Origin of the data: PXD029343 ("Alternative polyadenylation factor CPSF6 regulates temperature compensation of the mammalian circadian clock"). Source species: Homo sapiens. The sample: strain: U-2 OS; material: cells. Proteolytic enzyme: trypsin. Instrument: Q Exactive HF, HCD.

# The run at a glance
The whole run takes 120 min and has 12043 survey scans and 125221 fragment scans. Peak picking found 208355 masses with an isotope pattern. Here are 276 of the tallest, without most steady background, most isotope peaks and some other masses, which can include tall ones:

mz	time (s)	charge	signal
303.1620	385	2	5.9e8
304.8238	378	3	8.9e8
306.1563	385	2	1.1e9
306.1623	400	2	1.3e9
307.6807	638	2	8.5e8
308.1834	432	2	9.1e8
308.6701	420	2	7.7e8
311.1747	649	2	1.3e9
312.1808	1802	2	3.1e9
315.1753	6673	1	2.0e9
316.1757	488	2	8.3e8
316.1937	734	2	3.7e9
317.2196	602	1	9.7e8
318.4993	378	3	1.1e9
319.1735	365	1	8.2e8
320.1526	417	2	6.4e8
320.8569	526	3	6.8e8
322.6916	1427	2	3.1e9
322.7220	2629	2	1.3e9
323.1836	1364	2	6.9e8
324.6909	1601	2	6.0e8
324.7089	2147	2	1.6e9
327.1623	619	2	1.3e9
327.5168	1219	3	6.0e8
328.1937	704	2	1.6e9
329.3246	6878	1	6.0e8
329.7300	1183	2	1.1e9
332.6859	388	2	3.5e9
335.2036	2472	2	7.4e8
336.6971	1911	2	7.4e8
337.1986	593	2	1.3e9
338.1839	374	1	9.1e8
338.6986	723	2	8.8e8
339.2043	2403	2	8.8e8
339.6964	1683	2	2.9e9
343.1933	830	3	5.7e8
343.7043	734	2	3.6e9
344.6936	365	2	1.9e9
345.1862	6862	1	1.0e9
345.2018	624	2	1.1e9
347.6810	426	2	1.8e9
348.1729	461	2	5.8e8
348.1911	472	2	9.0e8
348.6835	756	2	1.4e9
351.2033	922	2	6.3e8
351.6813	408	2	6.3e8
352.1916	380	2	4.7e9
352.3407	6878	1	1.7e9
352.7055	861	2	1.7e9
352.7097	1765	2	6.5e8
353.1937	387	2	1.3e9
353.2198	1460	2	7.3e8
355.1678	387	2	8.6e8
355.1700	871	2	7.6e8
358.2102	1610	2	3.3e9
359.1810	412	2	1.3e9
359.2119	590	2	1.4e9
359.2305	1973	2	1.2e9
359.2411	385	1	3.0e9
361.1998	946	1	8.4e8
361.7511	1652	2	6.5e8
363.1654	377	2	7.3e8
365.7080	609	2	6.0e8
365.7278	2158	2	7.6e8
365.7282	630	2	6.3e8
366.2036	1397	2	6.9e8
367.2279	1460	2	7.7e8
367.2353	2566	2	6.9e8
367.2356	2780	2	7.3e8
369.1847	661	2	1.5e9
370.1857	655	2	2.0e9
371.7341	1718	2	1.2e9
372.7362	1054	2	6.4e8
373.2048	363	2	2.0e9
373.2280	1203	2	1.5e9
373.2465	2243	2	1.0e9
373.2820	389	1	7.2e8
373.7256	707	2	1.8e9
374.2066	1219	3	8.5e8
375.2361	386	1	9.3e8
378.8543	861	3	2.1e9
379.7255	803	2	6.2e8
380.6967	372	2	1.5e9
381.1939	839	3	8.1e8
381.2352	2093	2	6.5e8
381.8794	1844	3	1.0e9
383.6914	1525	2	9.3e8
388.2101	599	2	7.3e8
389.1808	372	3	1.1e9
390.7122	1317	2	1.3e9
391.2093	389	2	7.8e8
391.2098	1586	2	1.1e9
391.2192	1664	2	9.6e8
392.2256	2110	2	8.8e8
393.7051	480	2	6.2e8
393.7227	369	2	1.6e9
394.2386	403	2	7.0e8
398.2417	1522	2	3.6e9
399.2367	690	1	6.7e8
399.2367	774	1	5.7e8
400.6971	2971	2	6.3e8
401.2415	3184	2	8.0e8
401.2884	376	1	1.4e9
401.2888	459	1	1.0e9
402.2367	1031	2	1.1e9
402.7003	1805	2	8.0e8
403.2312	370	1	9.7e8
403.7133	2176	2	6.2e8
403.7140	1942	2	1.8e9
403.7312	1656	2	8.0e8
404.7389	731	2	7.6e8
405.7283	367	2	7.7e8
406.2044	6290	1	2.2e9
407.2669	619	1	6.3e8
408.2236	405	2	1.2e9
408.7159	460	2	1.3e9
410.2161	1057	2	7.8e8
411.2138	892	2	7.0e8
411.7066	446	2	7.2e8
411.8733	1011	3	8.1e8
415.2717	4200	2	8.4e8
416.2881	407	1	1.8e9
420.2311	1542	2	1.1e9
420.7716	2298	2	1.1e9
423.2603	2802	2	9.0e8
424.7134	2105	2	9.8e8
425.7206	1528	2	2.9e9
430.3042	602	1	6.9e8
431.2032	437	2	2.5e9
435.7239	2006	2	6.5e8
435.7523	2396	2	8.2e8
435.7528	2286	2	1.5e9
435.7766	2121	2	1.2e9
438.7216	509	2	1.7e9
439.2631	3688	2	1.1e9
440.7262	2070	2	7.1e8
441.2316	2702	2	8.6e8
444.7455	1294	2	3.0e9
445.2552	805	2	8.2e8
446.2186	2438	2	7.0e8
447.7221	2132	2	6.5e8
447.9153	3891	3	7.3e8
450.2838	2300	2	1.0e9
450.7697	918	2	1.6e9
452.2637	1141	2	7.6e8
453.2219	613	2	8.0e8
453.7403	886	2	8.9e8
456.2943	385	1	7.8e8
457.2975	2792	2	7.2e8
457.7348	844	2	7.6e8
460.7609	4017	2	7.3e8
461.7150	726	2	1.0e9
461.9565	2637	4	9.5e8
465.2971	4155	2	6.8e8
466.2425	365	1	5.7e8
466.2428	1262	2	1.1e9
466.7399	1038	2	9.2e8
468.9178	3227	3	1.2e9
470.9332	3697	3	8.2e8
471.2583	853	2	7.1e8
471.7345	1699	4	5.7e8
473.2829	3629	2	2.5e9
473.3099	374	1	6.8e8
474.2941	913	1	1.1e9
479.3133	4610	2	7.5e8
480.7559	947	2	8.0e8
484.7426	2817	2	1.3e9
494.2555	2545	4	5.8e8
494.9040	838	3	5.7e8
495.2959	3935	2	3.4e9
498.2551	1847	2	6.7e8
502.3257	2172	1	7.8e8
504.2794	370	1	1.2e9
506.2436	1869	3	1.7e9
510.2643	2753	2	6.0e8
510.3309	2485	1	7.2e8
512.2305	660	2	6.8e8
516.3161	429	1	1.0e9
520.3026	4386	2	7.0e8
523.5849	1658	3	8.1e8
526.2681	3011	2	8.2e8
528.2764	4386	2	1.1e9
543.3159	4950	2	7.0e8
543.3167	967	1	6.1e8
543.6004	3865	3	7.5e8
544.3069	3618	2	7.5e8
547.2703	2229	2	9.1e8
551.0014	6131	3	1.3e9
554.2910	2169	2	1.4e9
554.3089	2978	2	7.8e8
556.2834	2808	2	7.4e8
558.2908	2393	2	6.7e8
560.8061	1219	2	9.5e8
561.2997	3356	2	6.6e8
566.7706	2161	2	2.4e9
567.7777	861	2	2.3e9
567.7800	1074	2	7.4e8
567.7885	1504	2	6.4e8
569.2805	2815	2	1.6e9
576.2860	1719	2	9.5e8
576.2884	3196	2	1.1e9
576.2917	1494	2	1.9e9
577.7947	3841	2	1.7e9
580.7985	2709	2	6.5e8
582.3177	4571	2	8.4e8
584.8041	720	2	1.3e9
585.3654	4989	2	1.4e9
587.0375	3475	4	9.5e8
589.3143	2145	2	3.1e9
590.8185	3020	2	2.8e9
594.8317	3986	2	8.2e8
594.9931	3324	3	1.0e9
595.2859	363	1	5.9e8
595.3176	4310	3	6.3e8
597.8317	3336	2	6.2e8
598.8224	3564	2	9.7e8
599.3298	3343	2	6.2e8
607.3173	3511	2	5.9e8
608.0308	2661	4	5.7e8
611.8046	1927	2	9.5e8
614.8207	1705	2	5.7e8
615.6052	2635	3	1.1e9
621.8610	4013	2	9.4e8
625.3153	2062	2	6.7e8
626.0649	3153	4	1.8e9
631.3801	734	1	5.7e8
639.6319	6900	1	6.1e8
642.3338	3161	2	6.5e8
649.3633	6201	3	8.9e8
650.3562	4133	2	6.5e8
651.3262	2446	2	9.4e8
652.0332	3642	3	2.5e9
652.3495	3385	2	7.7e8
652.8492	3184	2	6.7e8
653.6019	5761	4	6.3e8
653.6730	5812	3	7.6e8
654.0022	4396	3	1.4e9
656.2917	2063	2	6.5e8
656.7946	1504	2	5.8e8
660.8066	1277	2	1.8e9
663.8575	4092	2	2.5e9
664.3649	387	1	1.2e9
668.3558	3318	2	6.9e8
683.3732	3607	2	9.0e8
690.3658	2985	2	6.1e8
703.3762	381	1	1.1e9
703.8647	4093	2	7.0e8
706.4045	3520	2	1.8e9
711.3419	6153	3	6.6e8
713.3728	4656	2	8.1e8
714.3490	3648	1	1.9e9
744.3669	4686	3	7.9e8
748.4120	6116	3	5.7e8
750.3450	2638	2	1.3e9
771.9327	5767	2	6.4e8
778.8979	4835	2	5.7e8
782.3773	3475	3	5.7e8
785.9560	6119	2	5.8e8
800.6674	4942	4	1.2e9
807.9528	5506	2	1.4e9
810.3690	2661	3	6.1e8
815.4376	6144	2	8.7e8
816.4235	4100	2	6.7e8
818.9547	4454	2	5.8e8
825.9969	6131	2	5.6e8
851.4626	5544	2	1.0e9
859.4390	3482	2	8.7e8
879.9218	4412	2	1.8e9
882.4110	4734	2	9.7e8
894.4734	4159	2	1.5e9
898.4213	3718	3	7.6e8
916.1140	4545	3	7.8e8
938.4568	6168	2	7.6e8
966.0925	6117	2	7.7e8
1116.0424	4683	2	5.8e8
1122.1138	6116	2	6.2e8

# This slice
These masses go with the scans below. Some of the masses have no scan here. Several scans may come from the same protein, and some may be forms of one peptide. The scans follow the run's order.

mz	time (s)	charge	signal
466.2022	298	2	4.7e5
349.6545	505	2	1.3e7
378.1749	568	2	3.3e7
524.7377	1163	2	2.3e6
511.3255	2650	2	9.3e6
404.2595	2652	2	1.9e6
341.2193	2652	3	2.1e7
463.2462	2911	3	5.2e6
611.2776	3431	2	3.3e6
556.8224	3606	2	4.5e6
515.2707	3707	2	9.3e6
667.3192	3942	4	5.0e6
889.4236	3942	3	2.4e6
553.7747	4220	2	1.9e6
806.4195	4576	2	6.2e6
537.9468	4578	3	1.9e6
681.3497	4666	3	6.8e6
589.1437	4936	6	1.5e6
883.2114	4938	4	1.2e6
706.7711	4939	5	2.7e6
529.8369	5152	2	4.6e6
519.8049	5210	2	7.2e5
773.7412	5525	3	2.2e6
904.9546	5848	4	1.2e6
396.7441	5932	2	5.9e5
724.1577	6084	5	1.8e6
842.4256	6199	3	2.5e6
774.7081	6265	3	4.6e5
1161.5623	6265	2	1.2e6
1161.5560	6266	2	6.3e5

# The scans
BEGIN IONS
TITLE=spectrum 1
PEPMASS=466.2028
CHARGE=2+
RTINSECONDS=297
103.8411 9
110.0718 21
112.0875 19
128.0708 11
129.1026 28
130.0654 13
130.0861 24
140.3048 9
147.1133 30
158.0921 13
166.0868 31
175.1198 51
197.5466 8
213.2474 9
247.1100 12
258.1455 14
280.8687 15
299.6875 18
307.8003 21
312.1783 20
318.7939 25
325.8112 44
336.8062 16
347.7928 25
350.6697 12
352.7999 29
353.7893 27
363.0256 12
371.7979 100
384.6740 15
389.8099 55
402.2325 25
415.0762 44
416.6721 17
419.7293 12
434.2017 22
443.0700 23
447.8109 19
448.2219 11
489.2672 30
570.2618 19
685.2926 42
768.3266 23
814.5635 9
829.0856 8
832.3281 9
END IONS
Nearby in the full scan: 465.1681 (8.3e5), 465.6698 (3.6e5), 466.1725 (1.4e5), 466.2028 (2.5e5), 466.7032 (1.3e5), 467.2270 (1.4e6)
Proposed peptide: VM[Oxidation]DEEHR
Certainty: almost certain, 98%
Source protein: WD repeat-containing protein 46 (WDR46, O15213)
Annotation: 175.1198 is y1; 312.1783 is y2; 570.2618 is y4; 685.2926 is y5; 832.3281 is y6; 416.6721 is y6²⁺; 247.1100 is b2; 158.0921 is y1-NH3; 768.3266 is y6-CH4SO; 434.2017 is prec-CH4SO²⁺; 110.0718 is Imm-H; 112.0875 is Imm-R-NH3

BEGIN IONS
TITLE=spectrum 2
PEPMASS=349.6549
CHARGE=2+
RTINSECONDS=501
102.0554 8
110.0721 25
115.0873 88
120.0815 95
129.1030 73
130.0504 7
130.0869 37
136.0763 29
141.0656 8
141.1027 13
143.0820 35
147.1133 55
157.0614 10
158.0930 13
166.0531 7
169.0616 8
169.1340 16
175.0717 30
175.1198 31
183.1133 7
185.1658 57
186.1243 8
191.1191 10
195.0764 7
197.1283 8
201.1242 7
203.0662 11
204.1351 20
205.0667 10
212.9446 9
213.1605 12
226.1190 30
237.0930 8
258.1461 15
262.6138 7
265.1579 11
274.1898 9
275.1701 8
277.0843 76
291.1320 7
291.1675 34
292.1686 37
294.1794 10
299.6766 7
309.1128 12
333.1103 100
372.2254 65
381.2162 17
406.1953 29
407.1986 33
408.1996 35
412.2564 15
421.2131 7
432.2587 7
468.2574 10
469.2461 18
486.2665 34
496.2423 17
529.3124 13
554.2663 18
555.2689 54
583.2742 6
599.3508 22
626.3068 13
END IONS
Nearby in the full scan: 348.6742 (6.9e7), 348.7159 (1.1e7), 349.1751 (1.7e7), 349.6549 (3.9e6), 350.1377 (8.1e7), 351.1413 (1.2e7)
Proposed peptide: unassigned

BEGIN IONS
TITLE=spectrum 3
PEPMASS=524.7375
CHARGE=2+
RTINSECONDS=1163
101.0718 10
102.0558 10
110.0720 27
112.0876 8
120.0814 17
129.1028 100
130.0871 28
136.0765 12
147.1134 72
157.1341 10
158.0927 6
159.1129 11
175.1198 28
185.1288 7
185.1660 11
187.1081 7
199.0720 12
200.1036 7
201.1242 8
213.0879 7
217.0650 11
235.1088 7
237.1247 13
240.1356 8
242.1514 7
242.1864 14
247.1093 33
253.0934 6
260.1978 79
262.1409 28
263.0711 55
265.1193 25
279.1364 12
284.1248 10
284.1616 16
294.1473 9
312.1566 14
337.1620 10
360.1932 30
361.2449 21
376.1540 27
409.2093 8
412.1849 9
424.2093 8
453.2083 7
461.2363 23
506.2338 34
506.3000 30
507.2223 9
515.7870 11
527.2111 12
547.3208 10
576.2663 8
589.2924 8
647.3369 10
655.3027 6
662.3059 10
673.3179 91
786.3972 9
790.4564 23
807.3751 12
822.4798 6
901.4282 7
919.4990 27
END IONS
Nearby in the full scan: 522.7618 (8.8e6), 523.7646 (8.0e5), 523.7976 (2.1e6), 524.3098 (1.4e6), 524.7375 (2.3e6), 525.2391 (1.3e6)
Proposed peptide: M[Oxidation]DLPDAQDK
Certainty: almost certain, 99%
Source protein: GTP-binding protein 10 (GTPBP10, A4D1E9)
Annotation: 147.1134 is y1; 262.1409 is y2; 461.2363 is y4; 576.2663 is y5; 673.3179 is y6; 337.1620 is y6²⁺; 786.3972 is y7; 901.4282 is y8; 263.0711 is b2; 376.1540 is b3; 129.1028 is y1-H2O; 130.0871 is y1-NH3; 655.3027 is y6-H2O; 199.0720 is b2-CH4SO; 312.1566 is b3-CH4SO; 409.2093 is b4-CH4SO; 284.1248 is int(PDA); 412.1849 is int(PDAQ); 527.2111 is int(PDAQD); 101.0718 is Imm-Q

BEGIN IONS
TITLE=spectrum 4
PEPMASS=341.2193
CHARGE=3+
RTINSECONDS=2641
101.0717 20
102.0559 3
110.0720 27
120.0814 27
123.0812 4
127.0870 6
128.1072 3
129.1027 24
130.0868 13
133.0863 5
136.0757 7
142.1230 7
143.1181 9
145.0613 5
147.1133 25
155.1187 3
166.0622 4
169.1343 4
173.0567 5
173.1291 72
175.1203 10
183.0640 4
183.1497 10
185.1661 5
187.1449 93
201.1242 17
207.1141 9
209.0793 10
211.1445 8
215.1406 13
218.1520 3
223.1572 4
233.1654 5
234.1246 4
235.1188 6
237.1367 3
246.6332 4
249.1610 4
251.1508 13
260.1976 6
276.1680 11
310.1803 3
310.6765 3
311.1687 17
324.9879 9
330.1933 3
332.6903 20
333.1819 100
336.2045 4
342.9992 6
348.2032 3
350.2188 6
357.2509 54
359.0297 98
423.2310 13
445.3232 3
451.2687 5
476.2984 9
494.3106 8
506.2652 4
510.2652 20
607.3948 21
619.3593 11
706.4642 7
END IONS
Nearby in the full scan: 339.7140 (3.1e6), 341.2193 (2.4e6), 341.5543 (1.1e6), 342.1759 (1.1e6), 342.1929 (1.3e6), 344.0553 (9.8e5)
Proposed peptide: TLTVLHPLK
Certainty: almost certain, 99%
Source protein: Protein YIPF5 (YIPF5, Q969M3)
Annotation: 147.1133 is y1; 260.1976 is y2; 357.2509 is y3; 494.3106 is y4; 607.3948 is y5; 706.4642 is y6; 215.1406 is b2; 129.1027 is y1-H2O; 130.0868 is y1-NH3; 476.2984 is y4-H2O; 187.1449 is a2; 348.2032 is int(LHP); 350.2188 is int(VLH); 451.2687 is int(TVLH); 110.0720 is Imm-H

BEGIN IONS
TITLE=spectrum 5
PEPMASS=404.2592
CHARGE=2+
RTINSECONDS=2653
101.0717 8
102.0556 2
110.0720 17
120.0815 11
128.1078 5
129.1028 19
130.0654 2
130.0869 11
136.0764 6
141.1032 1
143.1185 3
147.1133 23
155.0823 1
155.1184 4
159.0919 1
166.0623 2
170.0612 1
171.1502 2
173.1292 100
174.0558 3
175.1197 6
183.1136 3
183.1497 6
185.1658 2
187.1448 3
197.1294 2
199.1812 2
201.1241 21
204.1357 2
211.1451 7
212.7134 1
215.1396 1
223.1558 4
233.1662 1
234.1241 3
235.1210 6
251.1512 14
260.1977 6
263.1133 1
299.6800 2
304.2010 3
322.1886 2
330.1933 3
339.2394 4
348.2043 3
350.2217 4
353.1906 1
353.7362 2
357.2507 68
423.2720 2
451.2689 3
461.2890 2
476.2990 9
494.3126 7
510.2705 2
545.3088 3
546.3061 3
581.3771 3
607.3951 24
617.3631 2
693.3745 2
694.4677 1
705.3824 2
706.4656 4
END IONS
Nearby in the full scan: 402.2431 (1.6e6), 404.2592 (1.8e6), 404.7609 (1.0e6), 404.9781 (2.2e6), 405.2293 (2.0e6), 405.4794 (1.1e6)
Compared with scan 4, this peptide measures about 214.13 Da lighter. The two peak together, so the shorter may have broken off the longer in the ion source. Shared peaks include scan 4's y1, y2, y3, y4, y5 and y6.
Proposed peptide: TVLHPLK
Certainty: almost certain, 99%
Source protein: Protein YIPF5 (YIPF5, Q969M3)
Annotation: 147.1133 is y1; 260.1977 is y2; 357.2507 is y3; 494.3126 is y4; 607.3951 is y5; 304.2010 is y5²⁺; 706.4656 is y6; 353.7362 is y6²⁺; 201.1241 is b2; 451.2689 is b4; 129.1028 is y1-H2O; 130.0869 is y1-NH3; 339.2394 is y3-H2O; 476.2990 is y4-H2O; 183.1136 is b2-H2O; 173.1292 is a2; 423.2720 is a4; 183.1497 is int(PL-CO); 211.1451 is int(PL); 223.1558 is int(LH-CO); 235.1210 is int(HP); 251.1512 is int(LH); 348.2043 is int(LHP); 350.2217 is int(VLH); 461.2890 is int(LHPL); 110.0720 is Imm-H

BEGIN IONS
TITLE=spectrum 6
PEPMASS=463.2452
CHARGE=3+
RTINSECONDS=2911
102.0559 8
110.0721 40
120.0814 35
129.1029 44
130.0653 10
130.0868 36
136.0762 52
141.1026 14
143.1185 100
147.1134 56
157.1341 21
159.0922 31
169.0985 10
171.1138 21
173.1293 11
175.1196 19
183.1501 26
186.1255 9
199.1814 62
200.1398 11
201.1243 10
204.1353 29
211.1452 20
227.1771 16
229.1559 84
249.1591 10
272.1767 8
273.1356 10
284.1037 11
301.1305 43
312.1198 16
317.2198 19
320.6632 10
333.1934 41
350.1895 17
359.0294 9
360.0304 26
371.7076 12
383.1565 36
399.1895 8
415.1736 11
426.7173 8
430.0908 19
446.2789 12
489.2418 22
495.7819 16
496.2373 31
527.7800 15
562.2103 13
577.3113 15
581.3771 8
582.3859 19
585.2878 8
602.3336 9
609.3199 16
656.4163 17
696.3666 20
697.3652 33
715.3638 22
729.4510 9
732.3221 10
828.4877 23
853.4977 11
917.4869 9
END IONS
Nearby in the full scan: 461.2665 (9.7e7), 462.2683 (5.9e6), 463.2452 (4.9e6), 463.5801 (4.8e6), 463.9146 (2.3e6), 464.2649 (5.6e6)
Proposed peptide: AVYHNM[Oxidation]PLIWK
Certainty: almost certain, 99%
Source protein: Small ribosomal subunit protein mS27 (MRPS27, Q92552)
Annotation: 147.1134 is y1; 333.1934 is y2; 446.2789 is y3; 656.4163 is y5; 917.4869 is y7; 527.7800 is y8²⁺; 609.3199 is y9²⁺; 171.1138 is b2; 585.2878 is b5; 732.3221 is b6; 129.1029 is y1-H2O; 130.0868 is y1-NH3; 853.4977 is y7-CH4SO; 495.7819 is y8-CH4SO²⁺; 577.3113 is y9-CH4SO²⁺; 143.1185 is a2; 415.1736 is int(YHN); 562.2103 is int(YHNM[Oxidation]); 110.0721 is Imm-H; 136.0762 is Imm-Y; 159.0922 is Imm-W

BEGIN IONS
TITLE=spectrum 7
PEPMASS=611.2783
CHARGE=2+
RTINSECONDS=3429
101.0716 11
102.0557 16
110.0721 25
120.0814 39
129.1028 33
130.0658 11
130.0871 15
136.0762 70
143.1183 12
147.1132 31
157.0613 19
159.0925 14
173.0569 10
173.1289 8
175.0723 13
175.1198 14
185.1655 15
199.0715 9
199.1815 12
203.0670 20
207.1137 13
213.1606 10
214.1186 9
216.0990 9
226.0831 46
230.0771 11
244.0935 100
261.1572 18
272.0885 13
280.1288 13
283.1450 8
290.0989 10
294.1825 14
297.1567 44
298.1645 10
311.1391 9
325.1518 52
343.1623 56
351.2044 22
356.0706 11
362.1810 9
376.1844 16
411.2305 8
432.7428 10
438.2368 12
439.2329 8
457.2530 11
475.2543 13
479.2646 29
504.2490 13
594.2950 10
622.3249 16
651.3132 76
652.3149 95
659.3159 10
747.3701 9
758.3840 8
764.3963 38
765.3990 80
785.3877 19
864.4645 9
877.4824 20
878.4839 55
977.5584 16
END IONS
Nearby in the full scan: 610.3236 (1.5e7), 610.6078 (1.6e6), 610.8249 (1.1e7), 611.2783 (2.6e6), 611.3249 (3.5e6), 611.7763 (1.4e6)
Proposed peptide: SDSFYFVDNK
Certainty: almost certain, 99%
Source protein: Protein unc-119 homolog B (UNC119B, A6NIH7)
Annotation: 147.1132 is y1; 261.1572 is y2; 376.1844 is y3; 475.2543 is y4; 622.3249 is y5; 785.3877 is y6; 203.0670 is b2; 290.0989 is b3; 129.1028 is y1-H2O; 130.0871 is y1-NH3; 272.0885 is b3-H2O; 175.0723 is a2; 120.0814 is Imm-F; 136.0762 is Imm-Y

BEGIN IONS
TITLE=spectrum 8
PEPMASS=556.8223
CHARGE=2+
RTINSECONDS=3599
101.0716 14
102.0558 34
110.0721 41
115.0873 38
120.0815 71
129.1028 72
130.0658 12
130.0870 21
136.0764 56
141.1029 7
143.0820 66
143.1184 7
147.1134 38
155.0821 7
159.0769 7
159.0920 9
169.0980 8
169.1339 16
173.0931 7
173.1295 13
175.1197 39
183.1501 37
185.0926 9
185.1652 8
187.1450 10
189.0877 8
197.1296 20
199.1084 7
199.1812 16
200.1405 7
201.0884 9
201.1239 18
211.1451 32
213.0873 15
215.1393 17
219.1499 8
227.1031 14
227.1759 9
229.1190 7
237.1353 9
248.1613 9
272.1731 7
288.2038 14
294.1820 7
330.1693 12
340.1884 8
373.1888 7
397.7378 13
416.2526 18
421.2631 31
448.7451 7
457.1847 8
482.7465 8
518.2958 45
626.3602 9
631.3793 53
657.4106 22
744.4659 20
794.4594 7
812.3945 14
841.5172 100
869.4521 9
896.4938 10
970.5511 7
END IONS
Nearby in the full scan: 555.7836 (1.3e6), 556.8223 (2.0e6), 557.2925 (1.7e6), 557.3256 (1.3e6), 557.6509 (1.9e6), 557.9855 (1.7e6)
Proposed peptide: AAEPLLTLER
Certainty: almost certain, 99%
Source protein: Ribosome quality control complex subunit NEMF (NEMF, O60524)
Annotation: 175.1197 is y1; 518.2958 is y4; 631.3793 is y5; 744.4659 is y6; 841.5172 is y7; 421.2631 is y7²⁺; 143.0820 is b2; 115.0873 is a2; 340.1884 is int(EPL); 102.0558 is Imm-E

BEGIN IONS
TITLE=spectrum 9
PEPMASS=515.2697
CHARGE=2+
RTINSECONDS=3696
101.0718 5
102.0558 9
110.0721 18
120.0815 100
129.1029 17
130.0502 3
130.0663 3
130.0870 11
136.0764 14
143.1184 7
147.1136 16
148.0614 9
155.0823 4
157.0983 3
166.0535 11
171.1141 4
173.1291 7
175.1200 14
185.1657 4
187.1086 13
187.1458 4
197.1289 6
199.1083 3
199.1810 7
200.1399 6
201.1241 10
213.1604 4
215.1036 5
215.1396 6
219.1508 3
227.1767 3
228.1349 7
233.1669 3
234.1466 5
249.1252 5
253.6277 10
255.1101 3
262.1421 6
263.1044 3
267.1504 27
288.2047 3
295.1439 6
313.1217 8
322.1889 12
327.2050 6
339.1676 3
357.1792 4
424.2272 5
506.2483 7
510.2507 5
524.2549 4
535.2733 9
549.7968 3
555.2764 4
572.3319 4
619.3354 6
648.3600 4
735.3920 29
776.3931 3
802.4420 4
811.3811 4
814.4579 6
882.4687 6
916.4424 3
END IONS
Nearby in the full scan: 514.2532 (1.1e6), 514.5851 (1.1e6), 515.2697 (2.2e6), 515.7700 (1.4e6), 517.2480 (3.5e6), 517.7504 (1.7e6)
Proposed peptide: FFSLSSVDK
Certainty: almost certain, 99%
Source protein: WD repeat domain phosphoinositide-interacting protein 2 (WIPI2, Q9Y4P8)
Annotation: 147.1136 is y1; 262.1421 is y2; 535.2733 is y5; 648.3600 is y6; 735.3920 is y7; 882.4687 is y8; 295.1439 is b2; 129.1029 is y1-H2O; 130.0870 is y1-NH3; 267.1504 is a2; 120.0815 is Imm-F

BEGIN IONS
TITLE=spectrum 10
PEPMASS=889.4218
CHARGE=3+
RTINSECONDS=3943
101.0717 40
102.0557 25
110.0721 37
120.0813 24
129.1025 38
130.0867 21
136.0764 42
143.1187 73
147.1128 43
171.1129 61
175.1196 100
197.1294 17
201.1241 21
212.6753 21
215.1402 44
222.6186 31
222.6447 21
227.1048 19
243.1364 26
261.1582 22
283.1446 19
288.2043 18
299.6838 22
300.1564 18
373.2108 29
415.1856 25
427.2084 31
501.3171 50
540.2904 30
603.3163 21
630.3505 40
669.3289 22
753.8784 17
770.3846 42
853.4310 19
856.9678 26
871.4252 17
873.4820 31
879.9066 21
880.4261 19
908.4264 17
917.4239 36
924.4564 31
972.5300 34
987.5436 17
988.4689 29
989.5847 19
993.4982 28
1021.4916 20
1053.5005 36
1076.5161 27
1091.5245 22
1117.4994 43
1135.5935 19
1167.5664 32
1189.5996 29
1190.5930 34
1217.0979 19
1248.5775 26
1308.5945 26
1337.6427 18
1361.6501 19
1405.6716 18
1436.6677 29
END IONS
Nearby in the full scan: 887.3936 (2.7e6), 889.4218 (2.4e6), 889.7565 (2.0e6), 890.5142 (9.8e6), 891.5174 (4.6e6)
Proposed peptide: AVEDINEHITDAQLEAM[Oxidation]TELHDR
Certainty: almost certain, 99%
Source protein: STE20-like serine/threonine-protein kinase (SLK, Q9H2G2)
Annotation: 175.1196 is y1; 427.2084 is y3; 540.2904 is y4; 669.3289 is y5; 770.3846 is y6; 917.4239 is y7; 988.4689 is y8; 1117.4994 is y9; 879.9066 is y15²⁺; 1248.5775 is y21²⁺; 171.1129 is b2; 300.1564 is b3; 415.1856 is b4; 908.4264 is b8; 1021.4916 is b9; 1308.5945 is b12; 1436.6677 is b13; 924.4564 is y8-CH4SO; 1053.5005 is y9-CH4SO; 143.1187 is a2; 993.4982 is a9; 101.0717 is Imm-Q; 102.0557 is Imm-E; 110.0721 is Imm-H

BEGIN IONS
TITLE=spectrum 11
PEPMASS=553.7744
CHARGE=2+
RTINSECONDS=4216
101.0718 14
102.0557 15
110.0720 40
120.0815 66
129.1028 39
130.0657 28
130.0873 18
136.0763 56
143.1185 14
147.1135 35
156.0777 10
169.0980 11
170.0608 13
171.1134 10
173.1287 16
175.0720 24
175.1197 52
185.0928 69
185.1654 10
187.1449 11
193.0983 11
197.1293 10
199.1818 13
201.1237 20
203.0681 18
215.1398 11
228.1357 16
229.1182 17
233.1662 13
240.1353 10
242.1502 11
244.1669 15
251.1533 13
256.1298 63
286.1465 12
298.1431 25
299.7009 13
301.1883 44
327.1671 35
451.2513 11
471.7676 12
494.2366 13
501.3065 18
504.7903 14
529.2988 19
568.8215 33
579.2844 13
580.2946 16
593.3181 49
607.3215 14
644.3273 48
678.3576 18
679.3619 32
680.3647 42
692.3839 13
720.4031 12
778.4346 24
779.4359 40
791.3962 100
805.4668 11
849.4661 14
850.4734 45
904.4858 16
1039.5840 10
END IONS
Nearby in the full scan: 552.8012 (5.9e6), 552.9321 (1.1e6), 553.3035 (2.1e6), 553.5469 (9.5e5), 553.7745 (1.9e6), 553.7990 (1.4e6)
Proposed peptide: DSLFDLDGPK
Certainty: almost certain, 99%
Source protein: PHD finger protein 23 (PHF23, Q9BUL5)
Annotation: 147.1135 is y1; 244.1669 is y2; 301.1883 is y3; 529.2988 is y5; 644.3273 is y6; 791.3962 is y7; 904.4858 is y8; 203.0681 is b2; 129.1028 is y1-H2O; 130.0873 is y1-NH3; 298.1431 is b3-H2O; 175.0720 is a2; 120.0815 is Imm-F

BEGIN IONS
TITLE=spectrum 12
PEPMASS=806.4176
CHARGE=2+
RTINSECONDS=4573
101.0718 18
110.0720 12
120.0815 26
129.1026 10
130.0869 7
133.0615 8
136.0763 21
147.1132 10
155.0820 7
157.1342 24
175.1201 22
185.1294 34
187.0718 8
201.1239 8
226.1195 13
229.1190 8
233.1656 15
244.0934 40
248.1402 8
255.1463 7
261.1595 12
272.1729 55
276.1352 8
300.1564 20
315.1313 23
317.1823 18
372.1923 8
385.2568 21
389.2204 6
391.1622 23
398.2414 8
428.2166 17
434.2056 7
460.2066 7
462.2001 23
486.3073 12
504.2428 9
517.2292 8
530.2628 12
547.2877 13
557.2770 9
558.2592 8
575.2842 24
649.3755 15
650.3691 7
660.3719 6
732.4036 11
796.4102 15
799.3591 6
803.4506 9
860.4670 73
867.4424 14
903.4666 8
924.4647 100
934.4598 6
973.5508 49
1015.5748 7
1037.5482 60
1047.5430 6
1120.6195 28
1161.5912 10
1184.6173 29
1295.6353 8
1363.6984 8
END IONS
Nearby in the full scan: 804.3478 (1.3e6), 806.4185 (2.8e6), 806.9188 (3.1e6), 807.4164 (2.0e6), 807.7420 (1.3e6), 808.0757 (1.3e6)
Proposed peptide: IADQFLGAM[Oxidation]YTLPR
Certainty: almost certain, 99%
Source protein: Lysine-specific histone demethylase 1A (KDM1A, O60341)
Annotation: 175.1201 is y1; 272.1729 is y2; 385.2568 is y3; 486.3073 is y4; 649.3755 is y5; 796.4102 is y6; 867.4424 is y7; 924.4647 is y8; 1037.5482 is y9; 1184.6173 is y10; 185.1294 is b2; 300.1564 is b3; 428.2166 is b4; 575.2842 is b5; 255.1463 is y2-NH3; 732.4036 is y6-CH4SO; 860.4670 is y8-CH4SO; 973.5508 is y9-CH4SO; 1120.6195 is y10-CH4SO; 1363.6984 is y12-CH4SO; 557.2770 is b5-H2O; 558.2592 is b5-NH3; 157.1342 is a2; 547.2877 is a5; 187.0718 is int(AD); 233.1656 is int(FL-CO); 244.0934 is int(DQ); 248.1402 is int(QF-CO); 261.1595 is int(FL); 276.1352 is int(QF); 315.1313 is int(ADQ); 389.2204 is int(QFL); 391.1622 is int(DQF); 462.2001 is int(ADQF); 101.0718 is Imm-Q; 120.0815 is Imm-F; 136.0763 is Imm-Y

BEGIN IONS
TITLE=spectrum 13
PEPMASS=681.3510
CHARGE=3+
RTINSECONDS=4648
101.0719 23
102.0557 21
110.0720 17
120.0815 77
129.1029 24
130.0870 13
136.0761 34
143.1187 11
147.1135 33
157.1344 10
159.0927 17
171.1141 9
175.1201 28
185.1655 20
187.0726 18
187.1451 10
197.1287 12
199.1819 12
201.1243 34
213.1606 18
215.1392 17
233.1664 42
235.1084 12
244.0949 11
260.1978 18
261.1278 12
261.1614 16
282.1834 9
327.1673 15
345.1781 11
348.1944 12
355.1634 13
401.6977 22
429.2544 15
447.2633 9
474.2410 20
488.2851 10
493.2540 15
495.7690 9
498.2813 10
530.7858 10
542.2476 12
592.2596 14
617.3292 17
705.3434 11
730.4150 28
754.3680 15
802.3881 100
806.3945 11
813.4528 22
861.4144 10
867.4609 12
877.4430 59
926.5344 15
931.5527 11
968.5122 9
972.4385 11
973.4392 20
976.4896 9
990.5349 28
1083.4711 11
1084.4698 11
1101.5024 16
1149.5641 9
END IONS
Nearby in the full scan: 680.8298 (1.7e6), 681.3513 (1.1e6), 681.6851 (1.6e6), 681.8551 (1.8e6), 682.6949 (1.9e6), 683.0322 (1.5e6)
Proposed peptide: ENNIM[Oxidation]ITLETNIEHNLK
Certainty: highly likely, 90%
Source protein: STE20-like serine/threonine-protein kinase (SLK, Q9H2G2)
Annotation: 147.1135 is y1; 260.1978 is y2; 867.4609 is y7; 968.5122 is y8; 244.0949 is b2; 129.1029 is y1-H2O; 130.0870 is y1-NH3; 102.0557 is a1; 110.0720 is Imm-H

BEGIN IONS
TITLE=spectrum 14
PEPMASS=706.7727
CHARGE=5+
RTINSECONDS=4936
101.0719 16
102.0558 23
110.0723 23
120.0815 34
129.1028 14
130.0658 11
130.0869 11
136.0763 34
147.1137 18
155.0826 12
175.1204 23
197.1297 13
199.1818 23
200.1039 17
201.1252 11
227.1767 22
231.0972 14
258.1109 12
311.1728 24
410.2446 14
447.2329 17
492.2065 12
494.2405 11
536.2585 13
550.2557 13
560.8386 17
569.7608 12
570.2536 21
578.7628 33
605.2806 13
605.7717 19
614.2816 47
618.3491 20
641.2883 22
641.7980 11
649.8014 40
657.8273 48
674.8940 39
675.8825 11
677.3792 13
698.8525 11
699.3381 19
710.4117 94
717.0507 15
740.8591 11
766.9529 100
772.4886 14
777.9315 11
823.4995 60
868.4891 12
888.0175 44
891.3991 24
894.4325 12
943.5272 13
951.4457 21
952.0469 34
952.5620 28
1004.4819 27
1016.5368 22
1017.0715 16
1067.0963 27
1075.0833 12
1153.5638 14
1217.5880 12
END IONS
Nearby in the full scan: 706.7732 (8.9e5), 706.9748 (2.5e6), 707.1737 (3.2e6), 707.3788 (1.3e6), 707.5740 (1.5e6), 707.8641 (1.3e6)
Proposed peptide: QAPHHAADDGVGAAVTEQELLALDTIRPEHVLR
Certainty: highly likely, 90%
Source protein: Protein unc-119 homolog B (UNC119B, A6NIH7)
Annotation: 175.1204 is y1; 560.8386 is y9²⁺; 618.3491 is y10²⁺; 674.8940 is y11²⁺; 710.4117 is y12²⁺; 766.9529 is y13²⁺; 823.4995 is y14²⁺; 888.0175 is y15²⁺; 952.0469 is y16²⁺; 1067.0963 is y18²⁺; 200.1039 is b2; 550.2557 is b11²⁺; 578.7628 is b12²⁺; 614.2816 is b13²⁺; 649.8014 is b14²⁺; 699.3381 is b15²⁺; 943.5272 is y16-NH3²⁺; 492.2065 is b10-NH3²⁺; 569.7608 is b12-H2O²⁺; 570.2536 is b12-NH3²⁺; 605.2806 is b13-H2O²⁺; 605.7717 is b13-NH3²⁺; 641.2883 is b14-NH3²⁺; 740.8591 is b16-H2O²⁺; 101.0719 is a1; 199.1818 is int(LL-CO); 201.1252 is int(VT); 227.1767 is int(LL); 231.0972 is int(TE); 258.1109 is int(EQ); 102.0558 is Imm-E; 110.0723 is Imm-H

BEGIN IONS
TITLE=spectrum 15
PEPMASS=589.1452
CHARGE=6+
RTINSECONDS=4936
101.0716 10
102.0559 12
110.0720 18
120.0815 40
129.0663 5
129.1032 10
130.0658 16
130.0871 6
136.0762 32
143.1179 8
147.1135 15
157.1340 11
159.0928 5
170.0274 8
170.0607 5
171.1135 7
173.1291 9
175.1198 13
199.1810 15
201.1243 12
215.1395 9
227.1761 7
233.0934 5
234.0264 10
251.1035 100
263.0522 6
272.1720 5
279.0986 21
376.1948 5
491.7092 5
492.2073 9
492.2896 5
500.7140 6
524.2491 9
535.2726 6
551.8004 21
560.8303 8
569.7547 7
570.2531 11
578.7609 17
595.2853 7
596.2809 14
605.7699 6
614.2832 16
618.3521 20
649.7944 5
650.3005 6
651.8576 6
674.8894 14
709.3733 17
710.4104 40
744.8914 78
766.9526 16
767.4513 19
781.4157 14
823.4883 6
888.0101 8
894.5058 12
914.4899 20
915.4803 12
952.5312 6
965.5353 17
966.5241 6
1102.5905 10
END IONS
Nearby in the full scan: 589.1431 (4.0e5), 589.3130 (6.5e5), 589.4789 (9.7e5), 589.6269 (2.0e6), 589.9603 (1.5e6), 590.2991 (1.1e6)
The same neutral mass as scan 14, at another charge and at about the same time. The peaks in common include scan 14's y1, y9²⁺, y10²⁺, y11²⁺, y12²⁺, y13²⁺, y14²⁺ and y15²⁺.
Proposed peptide: QAPHHAADDGVGAAVTEQELLALDTIRPEHVLR
Certainty: highly likely, 90%
Source protein: Protein unc-119 homolog B (UNC119B, A6NIH7)
Annotation: 175.1198 is y1; 560.8303 is y9²⁺; 618.3521 is y10²⁺; 674.8894 is y11²⁺; 710.4104 is y12²⁺; 766.9526 is y13²⁺; 823.4883 is y14²⁺; 888.0101 is y15²⁺; 500.7140 is b10²⁺; 578.7609 is b12²⁺; 614.2832 is b13²⁺; 649.7944 is b14²⁺; 491.7092 is b10-H2O²⁺; 492.2073 is b10-NH3²⁺; 569.7547 is b12-H2O²⁺; 570.2531 is b12-NH3²⁺; 605.7699 is b13-NH3²⁺; 101.0716 is a1; 102.0559 is Imm-E; 110.0720 is Imm-H; 650.3005 is b14²⁺ iso1; 767.4513 is y13²⁺ iso1

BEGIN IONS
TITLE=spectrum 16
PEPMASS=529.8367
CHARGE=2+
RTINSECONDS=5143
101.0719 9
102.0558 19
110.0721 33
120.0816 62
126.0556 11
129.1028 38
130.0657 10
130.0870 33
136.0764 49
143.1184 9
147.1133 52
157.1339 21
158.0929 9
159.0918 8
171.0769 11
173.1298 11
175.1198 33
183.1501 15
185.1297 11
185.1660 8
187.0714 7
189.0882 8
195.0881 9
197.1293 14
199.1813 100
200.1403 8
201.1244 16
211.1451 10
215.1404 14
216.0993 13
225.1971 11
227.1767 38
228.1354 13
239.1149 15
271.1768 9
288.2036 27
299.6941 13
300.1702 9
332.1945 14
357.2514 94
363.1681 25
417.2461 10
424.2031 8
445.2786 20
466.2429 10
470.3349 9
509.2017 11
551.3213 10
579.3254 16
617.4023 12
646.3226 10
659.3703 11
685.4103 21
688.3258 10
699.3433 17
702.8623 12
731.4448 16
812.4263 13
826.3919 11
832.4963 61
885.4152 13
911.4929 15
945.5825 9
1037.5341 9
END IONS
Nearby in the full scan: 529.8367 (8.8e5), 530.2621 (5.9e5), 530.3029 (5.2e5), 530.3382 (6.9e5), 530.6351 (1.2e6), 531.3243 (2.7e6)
Proposed peptide: LLTNFLPLK
Certainty: almost certain, 99%
Source protein: GTP-binding protein 10 (GTPBP10, A4D1E9)
Annotation: 147.1133 is y1; 357.2514 is y3; 470.3349 is y4; 617.4023 is y5; 731.4448 is y6; 832.4963 is y7; 945.5825 is y8; 227.1767 is b2; 129.1028 is y1-H2O; 130.0870 is y1-NH3; 199.1813 is a2; 363.1681 is int(TNF); 120.0816 is Imm-F

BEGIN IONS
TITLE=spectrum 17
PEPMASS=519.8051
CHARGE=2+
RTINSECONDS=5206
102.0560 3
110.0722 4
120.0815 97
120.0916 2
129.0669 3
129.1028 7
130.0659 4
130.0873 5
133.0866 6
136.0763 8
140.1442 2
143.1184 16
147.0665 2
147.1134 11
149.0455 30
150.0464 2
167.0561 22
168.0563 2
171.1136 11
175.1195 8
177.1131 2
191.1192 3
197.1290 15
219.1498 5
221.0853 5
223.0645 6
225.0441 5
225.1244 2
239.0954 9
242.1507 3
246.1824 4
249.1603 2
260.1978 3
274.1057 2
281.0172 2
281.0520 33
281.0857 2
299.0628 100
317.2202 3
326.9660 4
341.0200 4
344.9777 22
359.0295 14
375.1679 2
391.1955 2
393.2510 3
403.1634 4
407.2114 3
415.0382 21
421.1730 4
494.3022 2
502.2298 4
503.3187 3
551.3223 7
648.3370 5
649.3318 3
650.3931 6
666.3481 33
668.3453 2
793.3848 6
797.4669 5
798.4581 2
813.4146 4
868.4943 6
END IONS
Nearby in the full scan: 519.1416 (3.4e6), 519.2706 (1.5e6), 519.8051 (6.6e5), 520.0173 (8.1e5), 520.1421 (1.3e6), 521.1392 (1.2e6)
Proposed peptide: GLAFFSVGLK
Certainty: highly likely, 95%
Source protein: Serum paraoxonase/arylesterase 2 (PON2, Q15165)
Annotation: 147.1134 is y1; 260.1978 is y2; 317.2202 is y3; 503.3187 is y5; 650.3931 is y6; 797.4669 is y7; 868.4943 is y8; 171.1136 is b2; 242.1507 is b3; 129.1028 is y1-H2O; 130.0873 is y1-NH3; 143.1184 is a2; 120.0815 is Imm-F

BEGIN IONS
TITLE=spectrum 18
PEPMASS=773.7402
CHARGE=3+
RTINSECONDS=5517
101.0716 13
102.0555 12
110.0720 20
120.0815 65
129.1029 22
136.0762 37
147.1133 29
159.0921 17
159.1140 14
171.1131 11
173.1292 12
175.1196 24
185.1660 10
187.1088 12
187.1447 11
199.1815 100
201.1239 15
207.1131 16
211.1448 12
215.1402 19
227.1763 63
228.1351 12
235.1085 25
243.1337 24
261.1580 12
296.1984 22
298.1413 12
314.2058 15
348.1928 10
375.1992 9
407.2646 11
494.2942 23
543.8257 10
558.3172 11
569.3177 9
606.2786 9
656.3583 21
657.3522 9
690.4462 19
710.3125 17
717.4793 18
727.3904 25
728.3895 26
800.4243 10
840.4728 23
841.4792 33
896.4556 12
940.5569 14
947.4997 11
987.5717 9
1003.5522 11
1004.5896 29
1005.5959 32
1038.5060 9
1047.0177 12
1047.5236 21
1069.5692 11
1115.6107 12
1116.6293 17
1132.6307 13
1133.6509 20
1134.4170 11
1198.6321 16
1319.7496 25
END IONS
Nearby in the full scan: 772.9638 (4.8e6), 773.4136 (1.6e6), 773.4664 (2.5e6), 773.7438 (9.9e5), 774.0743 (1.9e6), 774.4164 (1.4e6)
Proposed peptide: LLEATSYLSHQLDFNVLNNK
Certainty: more likely than not, 65%
Source protein: Lysine-specific histone demethylase 1A (KDM1A, O60341), if the peptide is right
Annotation: 147.1133 is y1; 261.1580 is y2; 375.1992 is y3; 896.4556 is y15²⁺; 1047.0177 is y18²⁺; 227.1763 is b2; 129.1029 is y1-H2O; 1038.5060 is y18-NH3²⁺; 199.1815 is a2; 101.0716 is Imm-Q; 102.0555 is Imm-E; 110.0720 is Imm-H; 120.0815 is Imm-F; 136.0762 is Imm-Y; 1047.5236 is y18²⁺ iso1

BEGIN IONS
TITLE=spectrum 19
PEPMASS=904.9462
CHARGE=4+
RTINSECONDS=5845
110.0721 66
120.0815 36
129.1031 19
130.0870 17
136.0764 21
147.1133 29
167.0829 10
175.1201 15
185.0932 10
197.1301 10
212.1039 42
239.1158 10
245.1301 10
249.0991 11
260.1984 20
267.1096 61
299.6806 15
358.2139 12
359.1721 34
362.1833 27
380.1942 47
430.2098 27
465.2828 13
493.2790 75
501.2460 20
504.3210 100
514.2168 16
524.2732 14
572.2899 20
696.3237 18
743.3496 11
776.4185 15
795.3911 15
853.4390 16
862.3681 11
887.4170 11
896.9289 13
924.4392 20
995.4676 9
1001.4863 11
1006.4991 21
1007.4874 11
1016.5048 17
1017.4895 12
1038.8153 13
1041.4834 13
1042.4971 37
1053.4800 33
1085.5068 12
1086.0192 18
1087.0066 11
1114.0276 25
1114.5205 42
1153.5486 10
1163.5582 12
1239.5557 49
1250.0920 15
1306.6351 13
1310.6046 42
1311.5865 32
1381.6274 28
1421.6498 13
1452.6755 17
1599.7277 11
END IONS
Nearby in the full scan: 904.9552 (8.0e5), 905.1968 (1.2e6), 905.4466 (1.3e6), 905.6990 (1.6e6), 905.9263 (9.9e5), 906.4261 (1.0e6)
Proposed peptide: HELLPSVN[Deamidated]DITAVGPAHFYATNDHYFSDPFLK
Certainty: more likely than not, 65%
Alternative assignments: HELLPSVNDITAVGPAHFYATN[Deamidated]DHYFSDPFLK, less likely, 10%; HELLPSVNDITAVGPAHFYATNDHYFSDPFLK with an M+1 precursor, less likely, 5%
Source protein: Serum paraoxonase/arylesterase 2 (PON2, Q15165), if the peptide is right
Annotation for the leading candidate: 147.1133 is y1; 260.1984 is y2; 504.3210 is y4; 853.4390 is y7; 1016.5048 is y8; 1153.5486 is y9; 1085.5068 is y18²⁺; 1114.0276 is y19²⁺; 1163.5582 is y20²⁺; 267.1096 is b2; 380.1942 is b3; 493.2790 is b4; 776.4185 is b7; 1006.4991 is b9; 129.1031 is y1-H2O; 130.0870 is y1-NH3; 249.0991 is b2-H2O; 362.1833 is b3-H2O; 239.1158 is a2; 465.2828 is a4; 167.0829 is int(PS-H2O); 185.0932 is int(PS); 245.1301 is int(PF); 358.2139 is int(PFL); 514.2168 is int(PSVN[Deamidated]D); 110.0721 is Imm-H; 120.0815 is Imm-F; 136.0764 is Imm-Y; 1114.5205 is y19²⁺ iso1

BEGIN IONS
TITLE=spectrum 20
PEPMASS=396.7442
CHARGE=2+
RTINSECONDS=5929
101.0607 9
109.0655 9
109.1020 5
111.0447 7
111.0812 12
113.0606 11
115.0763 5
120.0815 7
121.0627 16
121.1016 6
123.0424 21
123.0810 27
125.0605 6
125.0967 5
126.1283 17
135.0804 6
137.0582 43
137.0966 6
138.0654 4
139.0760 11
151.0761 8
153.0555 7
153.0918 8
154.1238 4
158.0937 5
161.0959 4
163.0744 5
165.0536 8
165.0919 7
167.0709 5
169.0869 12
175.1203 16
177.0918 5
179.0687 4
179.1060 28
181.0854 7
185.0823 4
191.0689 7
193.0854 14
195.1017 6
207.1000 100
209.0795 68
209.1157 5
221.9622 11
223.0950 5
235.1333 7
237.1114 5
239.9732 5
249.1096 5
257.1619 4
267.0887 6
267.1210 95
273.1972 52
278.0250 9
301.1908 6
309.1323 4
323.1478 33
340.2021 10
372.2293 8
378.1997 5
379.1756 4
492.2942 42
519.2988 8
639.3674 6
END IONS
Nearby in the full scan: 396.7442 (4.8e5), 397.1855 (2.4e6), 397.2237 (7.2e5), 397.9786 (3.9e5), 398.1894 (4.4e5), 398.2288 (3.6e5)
Proposed peptide: KTAAFVR
Certainty: highly likely, 90%
Source protein: VPS35 endosomal protein-sorting factor-like (VPS35L, Q7Z3J2)
Annotation: 175.1203 is y1; 492.2942 is y4; 301.1908 is b3; 372.2293 is b4; 519.2988 is b5; 158.0937 is y1-NH3; 257.1619 is y2-NH3; 273.1972 is a3; 120.0815 is Imm-F

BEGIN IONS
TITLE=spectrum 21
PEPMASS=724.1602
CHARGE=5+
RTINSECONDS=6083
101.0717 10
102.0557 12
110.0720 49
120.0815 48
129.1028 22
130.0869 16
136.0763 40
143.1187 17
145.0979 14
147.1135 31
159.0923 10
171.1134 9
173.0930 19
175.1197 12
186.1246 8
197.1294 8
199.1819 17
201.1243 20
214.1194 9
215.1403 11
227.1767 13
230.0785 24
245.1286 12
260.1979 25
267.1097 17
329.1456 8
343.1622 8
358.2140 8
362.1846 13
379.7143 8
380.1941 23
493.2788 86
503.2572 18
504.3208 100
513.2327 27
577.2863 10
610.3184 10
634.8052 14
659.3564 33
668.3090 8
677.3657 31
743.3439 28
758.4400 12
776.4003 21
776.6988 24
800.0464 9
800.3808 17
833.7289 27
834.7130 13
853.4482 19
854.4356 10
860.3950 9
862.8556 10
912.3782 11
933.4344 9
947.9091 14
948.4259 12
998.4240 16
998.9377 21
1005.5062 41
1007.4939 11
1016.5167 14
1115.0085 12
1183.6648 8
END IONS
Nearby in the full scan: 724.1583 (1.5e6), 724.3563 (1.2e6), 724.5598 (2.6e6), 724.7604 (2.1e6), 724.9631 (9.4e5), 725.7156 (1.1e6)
Proposed peptide: HELLPSVNDITAVGPAHFYATNDHYFSDPFLK with an M+1 precursor
Certainty: about even, 45%
Alternative assignments: HELLPSVNDITAVGPAHFYATN[Deamidated]DHYFSDPFLK, about even, 40%
Source protein: Serum paraoxonase/arylesterase 2 (PON2, Q15165)
Annotation for the leading candidate: 147.1135 is y1; 260.1979 is y2; 504.3208 is y4; 853.4482 is y7; 1016.5167 is y8; 577.2863 is y9²⁺; 634.8052 is y10²⁺; 267.1097 is b2; 380.1941 is b3; 493.2788 is b4; 677.3657 is b6; 1005.5062 is b9; 503.2572 is b9²⁺; 610.3184 is b11²⁺; 129.1028 is y1-H2O; 130.0869 is y1-NH3; 362.1846 is b3-H2O; 659.3564 is b6-H2O; 379.7143 is b7-H2O²⁺; 143.1187 is int(AV-CO); 145.0979 is int(TA-CO); 171.1134 is int(AV); 173.0930 is int(TA); 186.1246 is int(VN-CO); 197.1294 is int(IT-H2O); 199.1819 is int(LL-CO); 214.1194 is int(VN); 215.1403 is int(IT); 227.1767 is int(LL); 230.0785 is int(ND); 245.1286 is int(PF); 329.1456 is int(VND); 343.1622 is int(NDI); 358.2140 is int(PFL); 513.2327 is int(PSVND); 102.0557 is Imm-E; 110.0720 is Imm-H; 120.0815 is Imm-F; 136.0763 is Imm-Y

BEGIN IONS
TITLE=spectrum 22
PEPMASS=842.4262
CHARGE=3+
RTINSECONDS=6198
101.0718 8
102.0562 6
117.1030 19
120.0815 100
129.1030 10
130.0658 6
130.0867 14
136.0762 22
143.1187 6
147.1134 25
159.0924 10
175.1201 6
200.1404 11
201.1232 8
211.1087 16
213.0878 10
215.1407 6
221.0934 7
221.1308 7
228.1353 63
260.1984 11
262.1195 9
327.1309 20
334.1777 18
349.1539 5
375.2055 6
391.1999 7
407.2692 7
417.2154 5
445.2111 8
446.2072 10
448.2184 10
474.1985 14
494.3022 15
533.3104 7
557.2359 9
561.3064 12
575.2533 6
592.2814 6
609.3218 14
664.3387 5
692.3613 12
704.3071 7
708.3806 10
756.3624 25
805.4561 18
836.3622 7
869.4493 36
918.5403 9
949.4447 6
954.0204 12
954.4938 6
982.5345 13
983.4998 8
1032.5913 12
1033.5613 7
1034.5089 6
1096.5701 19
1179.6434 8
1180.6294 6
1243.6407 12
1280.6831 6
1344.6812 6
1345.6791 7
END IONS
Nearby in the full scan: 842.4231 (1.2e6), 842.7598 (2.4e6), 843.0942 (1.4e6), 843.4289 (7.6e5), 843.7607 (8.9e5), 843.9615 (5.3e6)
Proposed peptide: VQYGIFPDNFTFNLLM[Oxidation]DSFIK
Certainty: almost certain, 99%
Source protein: Small ribosomal subunit protein mS27 (MRPS27, Q92552)
Annotation: 147.1134 is y1; 260.1984 is y2; 407.2692 is y3; 494.3022 is y4; 609.3218 is y5; 756.3624 is y6; 869.4493 is y7; 982.5345 is y8; 1096.5701 is y9; 1243.6407 is y10; 1344.6812 is y11; 228.1353 is b2; 391.1999 is b3; 448.2184 is b4; 561.3064 is b5; 708.3806 is b6; 1034.5089 is b9; 129.1030 is y1-H2O; 130.0867 is y1-NH3; 692.3613 is y6-CH4SO; 918.5403 is y8-CH4SO; 1179.6434 is y10-CH4SO; 664.3387 is y11-NH3²⁺; 211.1087 is b2-NH3; 200.1404 is a2; 533.3104 is a5; 213.0878 is int(PD); 221.0934 is int(YG); 262.1195 is int(NF); 327.1309 is int(PDN); 334.1777 is int(YGI); 349.1539 is int(QYG); 375.2055 is int(FNL); 474.1985 is int(FPDN); 575.2533 is int(PDNFT); 101.0718 is Imm-Q; 120.0815 is Imm-F; 136.0762 is Imm-Y; 1345.6791 is y11 iso1

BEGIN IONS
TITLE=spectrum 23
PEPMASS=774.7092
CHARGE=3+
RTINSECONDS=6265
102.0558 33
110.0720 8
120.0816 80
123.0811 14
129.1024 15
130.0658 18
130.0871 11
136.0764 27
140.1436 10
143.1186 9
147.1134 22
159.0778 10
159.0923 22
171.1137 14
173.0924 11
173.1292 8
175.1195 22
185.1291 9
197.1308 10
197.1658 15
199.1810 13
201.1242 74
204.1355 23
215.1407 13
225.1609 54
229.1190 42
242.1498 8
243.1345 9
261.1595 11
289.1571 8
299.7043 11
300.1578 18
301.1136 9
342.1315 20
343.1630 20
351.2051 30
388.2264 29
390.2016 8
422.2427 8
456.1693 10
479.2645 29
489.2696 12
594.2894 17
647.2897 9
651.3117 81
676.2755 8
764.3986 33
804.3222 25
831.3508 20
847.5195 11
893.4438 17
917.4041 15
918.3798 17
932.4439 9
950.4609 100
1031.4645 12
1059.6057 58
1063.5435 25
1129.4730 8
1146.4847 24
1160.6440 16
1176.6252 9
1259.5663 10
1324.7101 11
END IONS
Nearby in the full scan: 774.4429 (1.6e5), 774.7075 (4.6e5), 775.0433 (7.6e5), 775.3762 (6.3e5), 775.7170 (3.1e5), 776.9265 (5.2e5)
Proposed peptide: DLNPEDFWEIIGELGDGAFGK
Certainty: almost certain, 99%
Source protein: STE20-like serine/threonine-protein kinase (SLK, Q9H2G2)
Annotation: 147.1134 is y1; 204.1355 is y2; 351.2051 is y3; 422.2427 is y4; 479.2645 is y5; 594.2894 is y6; 651.3117 is y7; 764.3986 is y8; 893.4438 is y9; 950.4609 is y10; 1063.5435 is y11; 1176.6252 is y12; 229.1190 is b2; 343.1630 is b3; 831.3508 is b7; 1146.4847 is b9; 1259.5663 is b10; 129.1024 is y1-H2O; 130.0871 is y1-NH3; 932.4439 is y10-H2O; 201.1242 is a2; 143.1186 is int(IG-CO); 171.1137 is int(IG); 215.1407 is int(EI-CO); 243.1345 is int(EI); 300.1578 is int(IGE); 301.1136 is int(GDGA); 342.1315 is int(PED); 804.3222 is int(PEDFWE); 102.0558 is Imm-E; 120.0816 is Imm-F; 159.0923 is Imm-W

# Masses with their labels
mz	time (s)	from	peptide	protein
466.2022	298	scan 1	VM[Oxidation]DEEHR	WDR46
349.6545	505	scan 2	no label	-
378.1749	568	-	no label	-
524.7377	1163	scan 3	M[Oxidation]DLPDAQDK	GTPBP10
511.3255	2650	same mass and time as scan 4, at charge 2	TLTVLHPLK	YIPF5
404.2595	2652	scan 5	TVLHPLK	YIPF5
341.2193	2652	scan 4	TLTVLHPLK	YIPF5
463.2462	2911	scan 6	AVYHNM[Oxidation]PLIWK	MRPS27
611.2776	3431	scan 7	SDSFYFVDNK	UNC119B
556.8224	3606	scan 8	AAEPLLTLER	NEMF
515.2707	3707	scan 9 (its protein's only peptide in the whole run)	FFSLSSVDK	WIPI2 (rests on one peptide)
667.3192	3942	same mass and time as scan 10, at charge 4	AVEDINEHITDAQLEAM[Oxidation]TELHDR	SLK
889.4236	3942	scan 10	AVEDINEHITDAQLEAM[Oxidation]TELHDR	SLK
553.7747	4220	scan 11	DSLFDLDGPK	PHF23
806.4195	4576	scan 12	IADQFLGAM[Oxidation]YTLPR	KDM1A
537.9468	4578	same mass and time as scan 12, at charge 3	IADQFLGAM[Oxidation]YTLPR	KDM1A
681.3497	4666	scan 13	ENNIM[Oxidation]ITLETNIEHNLK	SLK
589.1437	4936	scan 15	QAPHHAADDGVGAAVTEQELLALDTIRPEHVLR	UNC119B
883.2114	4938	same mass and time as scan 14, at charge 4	QAPHHAADDGVGAAVTEQELLALDTIRPEHVLR	UNC119B
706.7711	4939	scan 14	QAPHHAADDGVGAAVTEQELLALDTIRPEHVLR	UNC119B
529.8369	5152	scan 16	LLTNFLPLK	GTPBP10
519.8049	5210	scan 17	GLAFFSVGLK	PON2
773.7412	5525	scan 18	LLEATSYLSHQLDFNVLNNK (uncertain)	KDM1A, if the peptide is right
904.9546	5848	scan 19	HELLPSVN[Deamidated]DITAVGPAHFYATNDHYFSDPFLK (uncertain)	PON2, if the peptide is right
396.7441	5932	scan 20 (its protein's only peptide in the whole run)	KTAAFVR	VPS35L (rests on one peptide)
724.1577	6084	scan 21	HELLPSVNDITAVGPAHFYATNDHYFSDPFLK with an M+1 precursor (uncertain)	PON2
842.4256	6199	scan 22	VQYGIFPDNFTFNLLM[Oxidation]DSFIK	MRPS27
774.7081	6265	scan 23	DLNPEDFWEIIGELGDGAFGK	SLK
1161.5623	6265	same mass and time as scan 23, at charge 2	DLNPEDFWEIIGELGDGAFGK	SLK
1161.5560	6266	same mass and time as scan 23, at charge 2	DLNPEDFWEIIGELGDGAFGK	SLK

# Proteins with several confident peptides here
- Scans 3 and 16: 2 peptides of GTP-binding protein 10 (GTPBP10, A4D1E9). These scans cover residues 127-135 and 280-288 of its 387 residues.
- Scans 4 and 5: 2 peptides of Protein YIPF5 (YIPF5, Q969M3). These scans cover residues 107-115 of its 257 residues.
- Scans 6 and 22: 2 peptides of Small ribosomal subunit protein mS27 (MRPS27, Q92552). These scans cover residues 133-153 and 242-252 of its 414 residues.
- Scans 7, 14 and 15: 2 peptides of Protein unc-119 homolog B (UNC119B, A6NIH7). These scans cover residues 43-75 and 227-236 of its 251 residues.
- Scans 10, 13 and 23: 3 peptides of STE20-like serine/threonine-protein kinase (SLK, Q9H2G2). These scans cover residues 27-47, 393-415 and 452-468 of its 1235 residues.
- Scans 17 and 21: 2 peptides of Serum paraoxonase/arylesterase 2 (PON2, Q15165). These scans cover residues 61-70 and 160-191 of its 354 residues. Scan 19 may belong here too.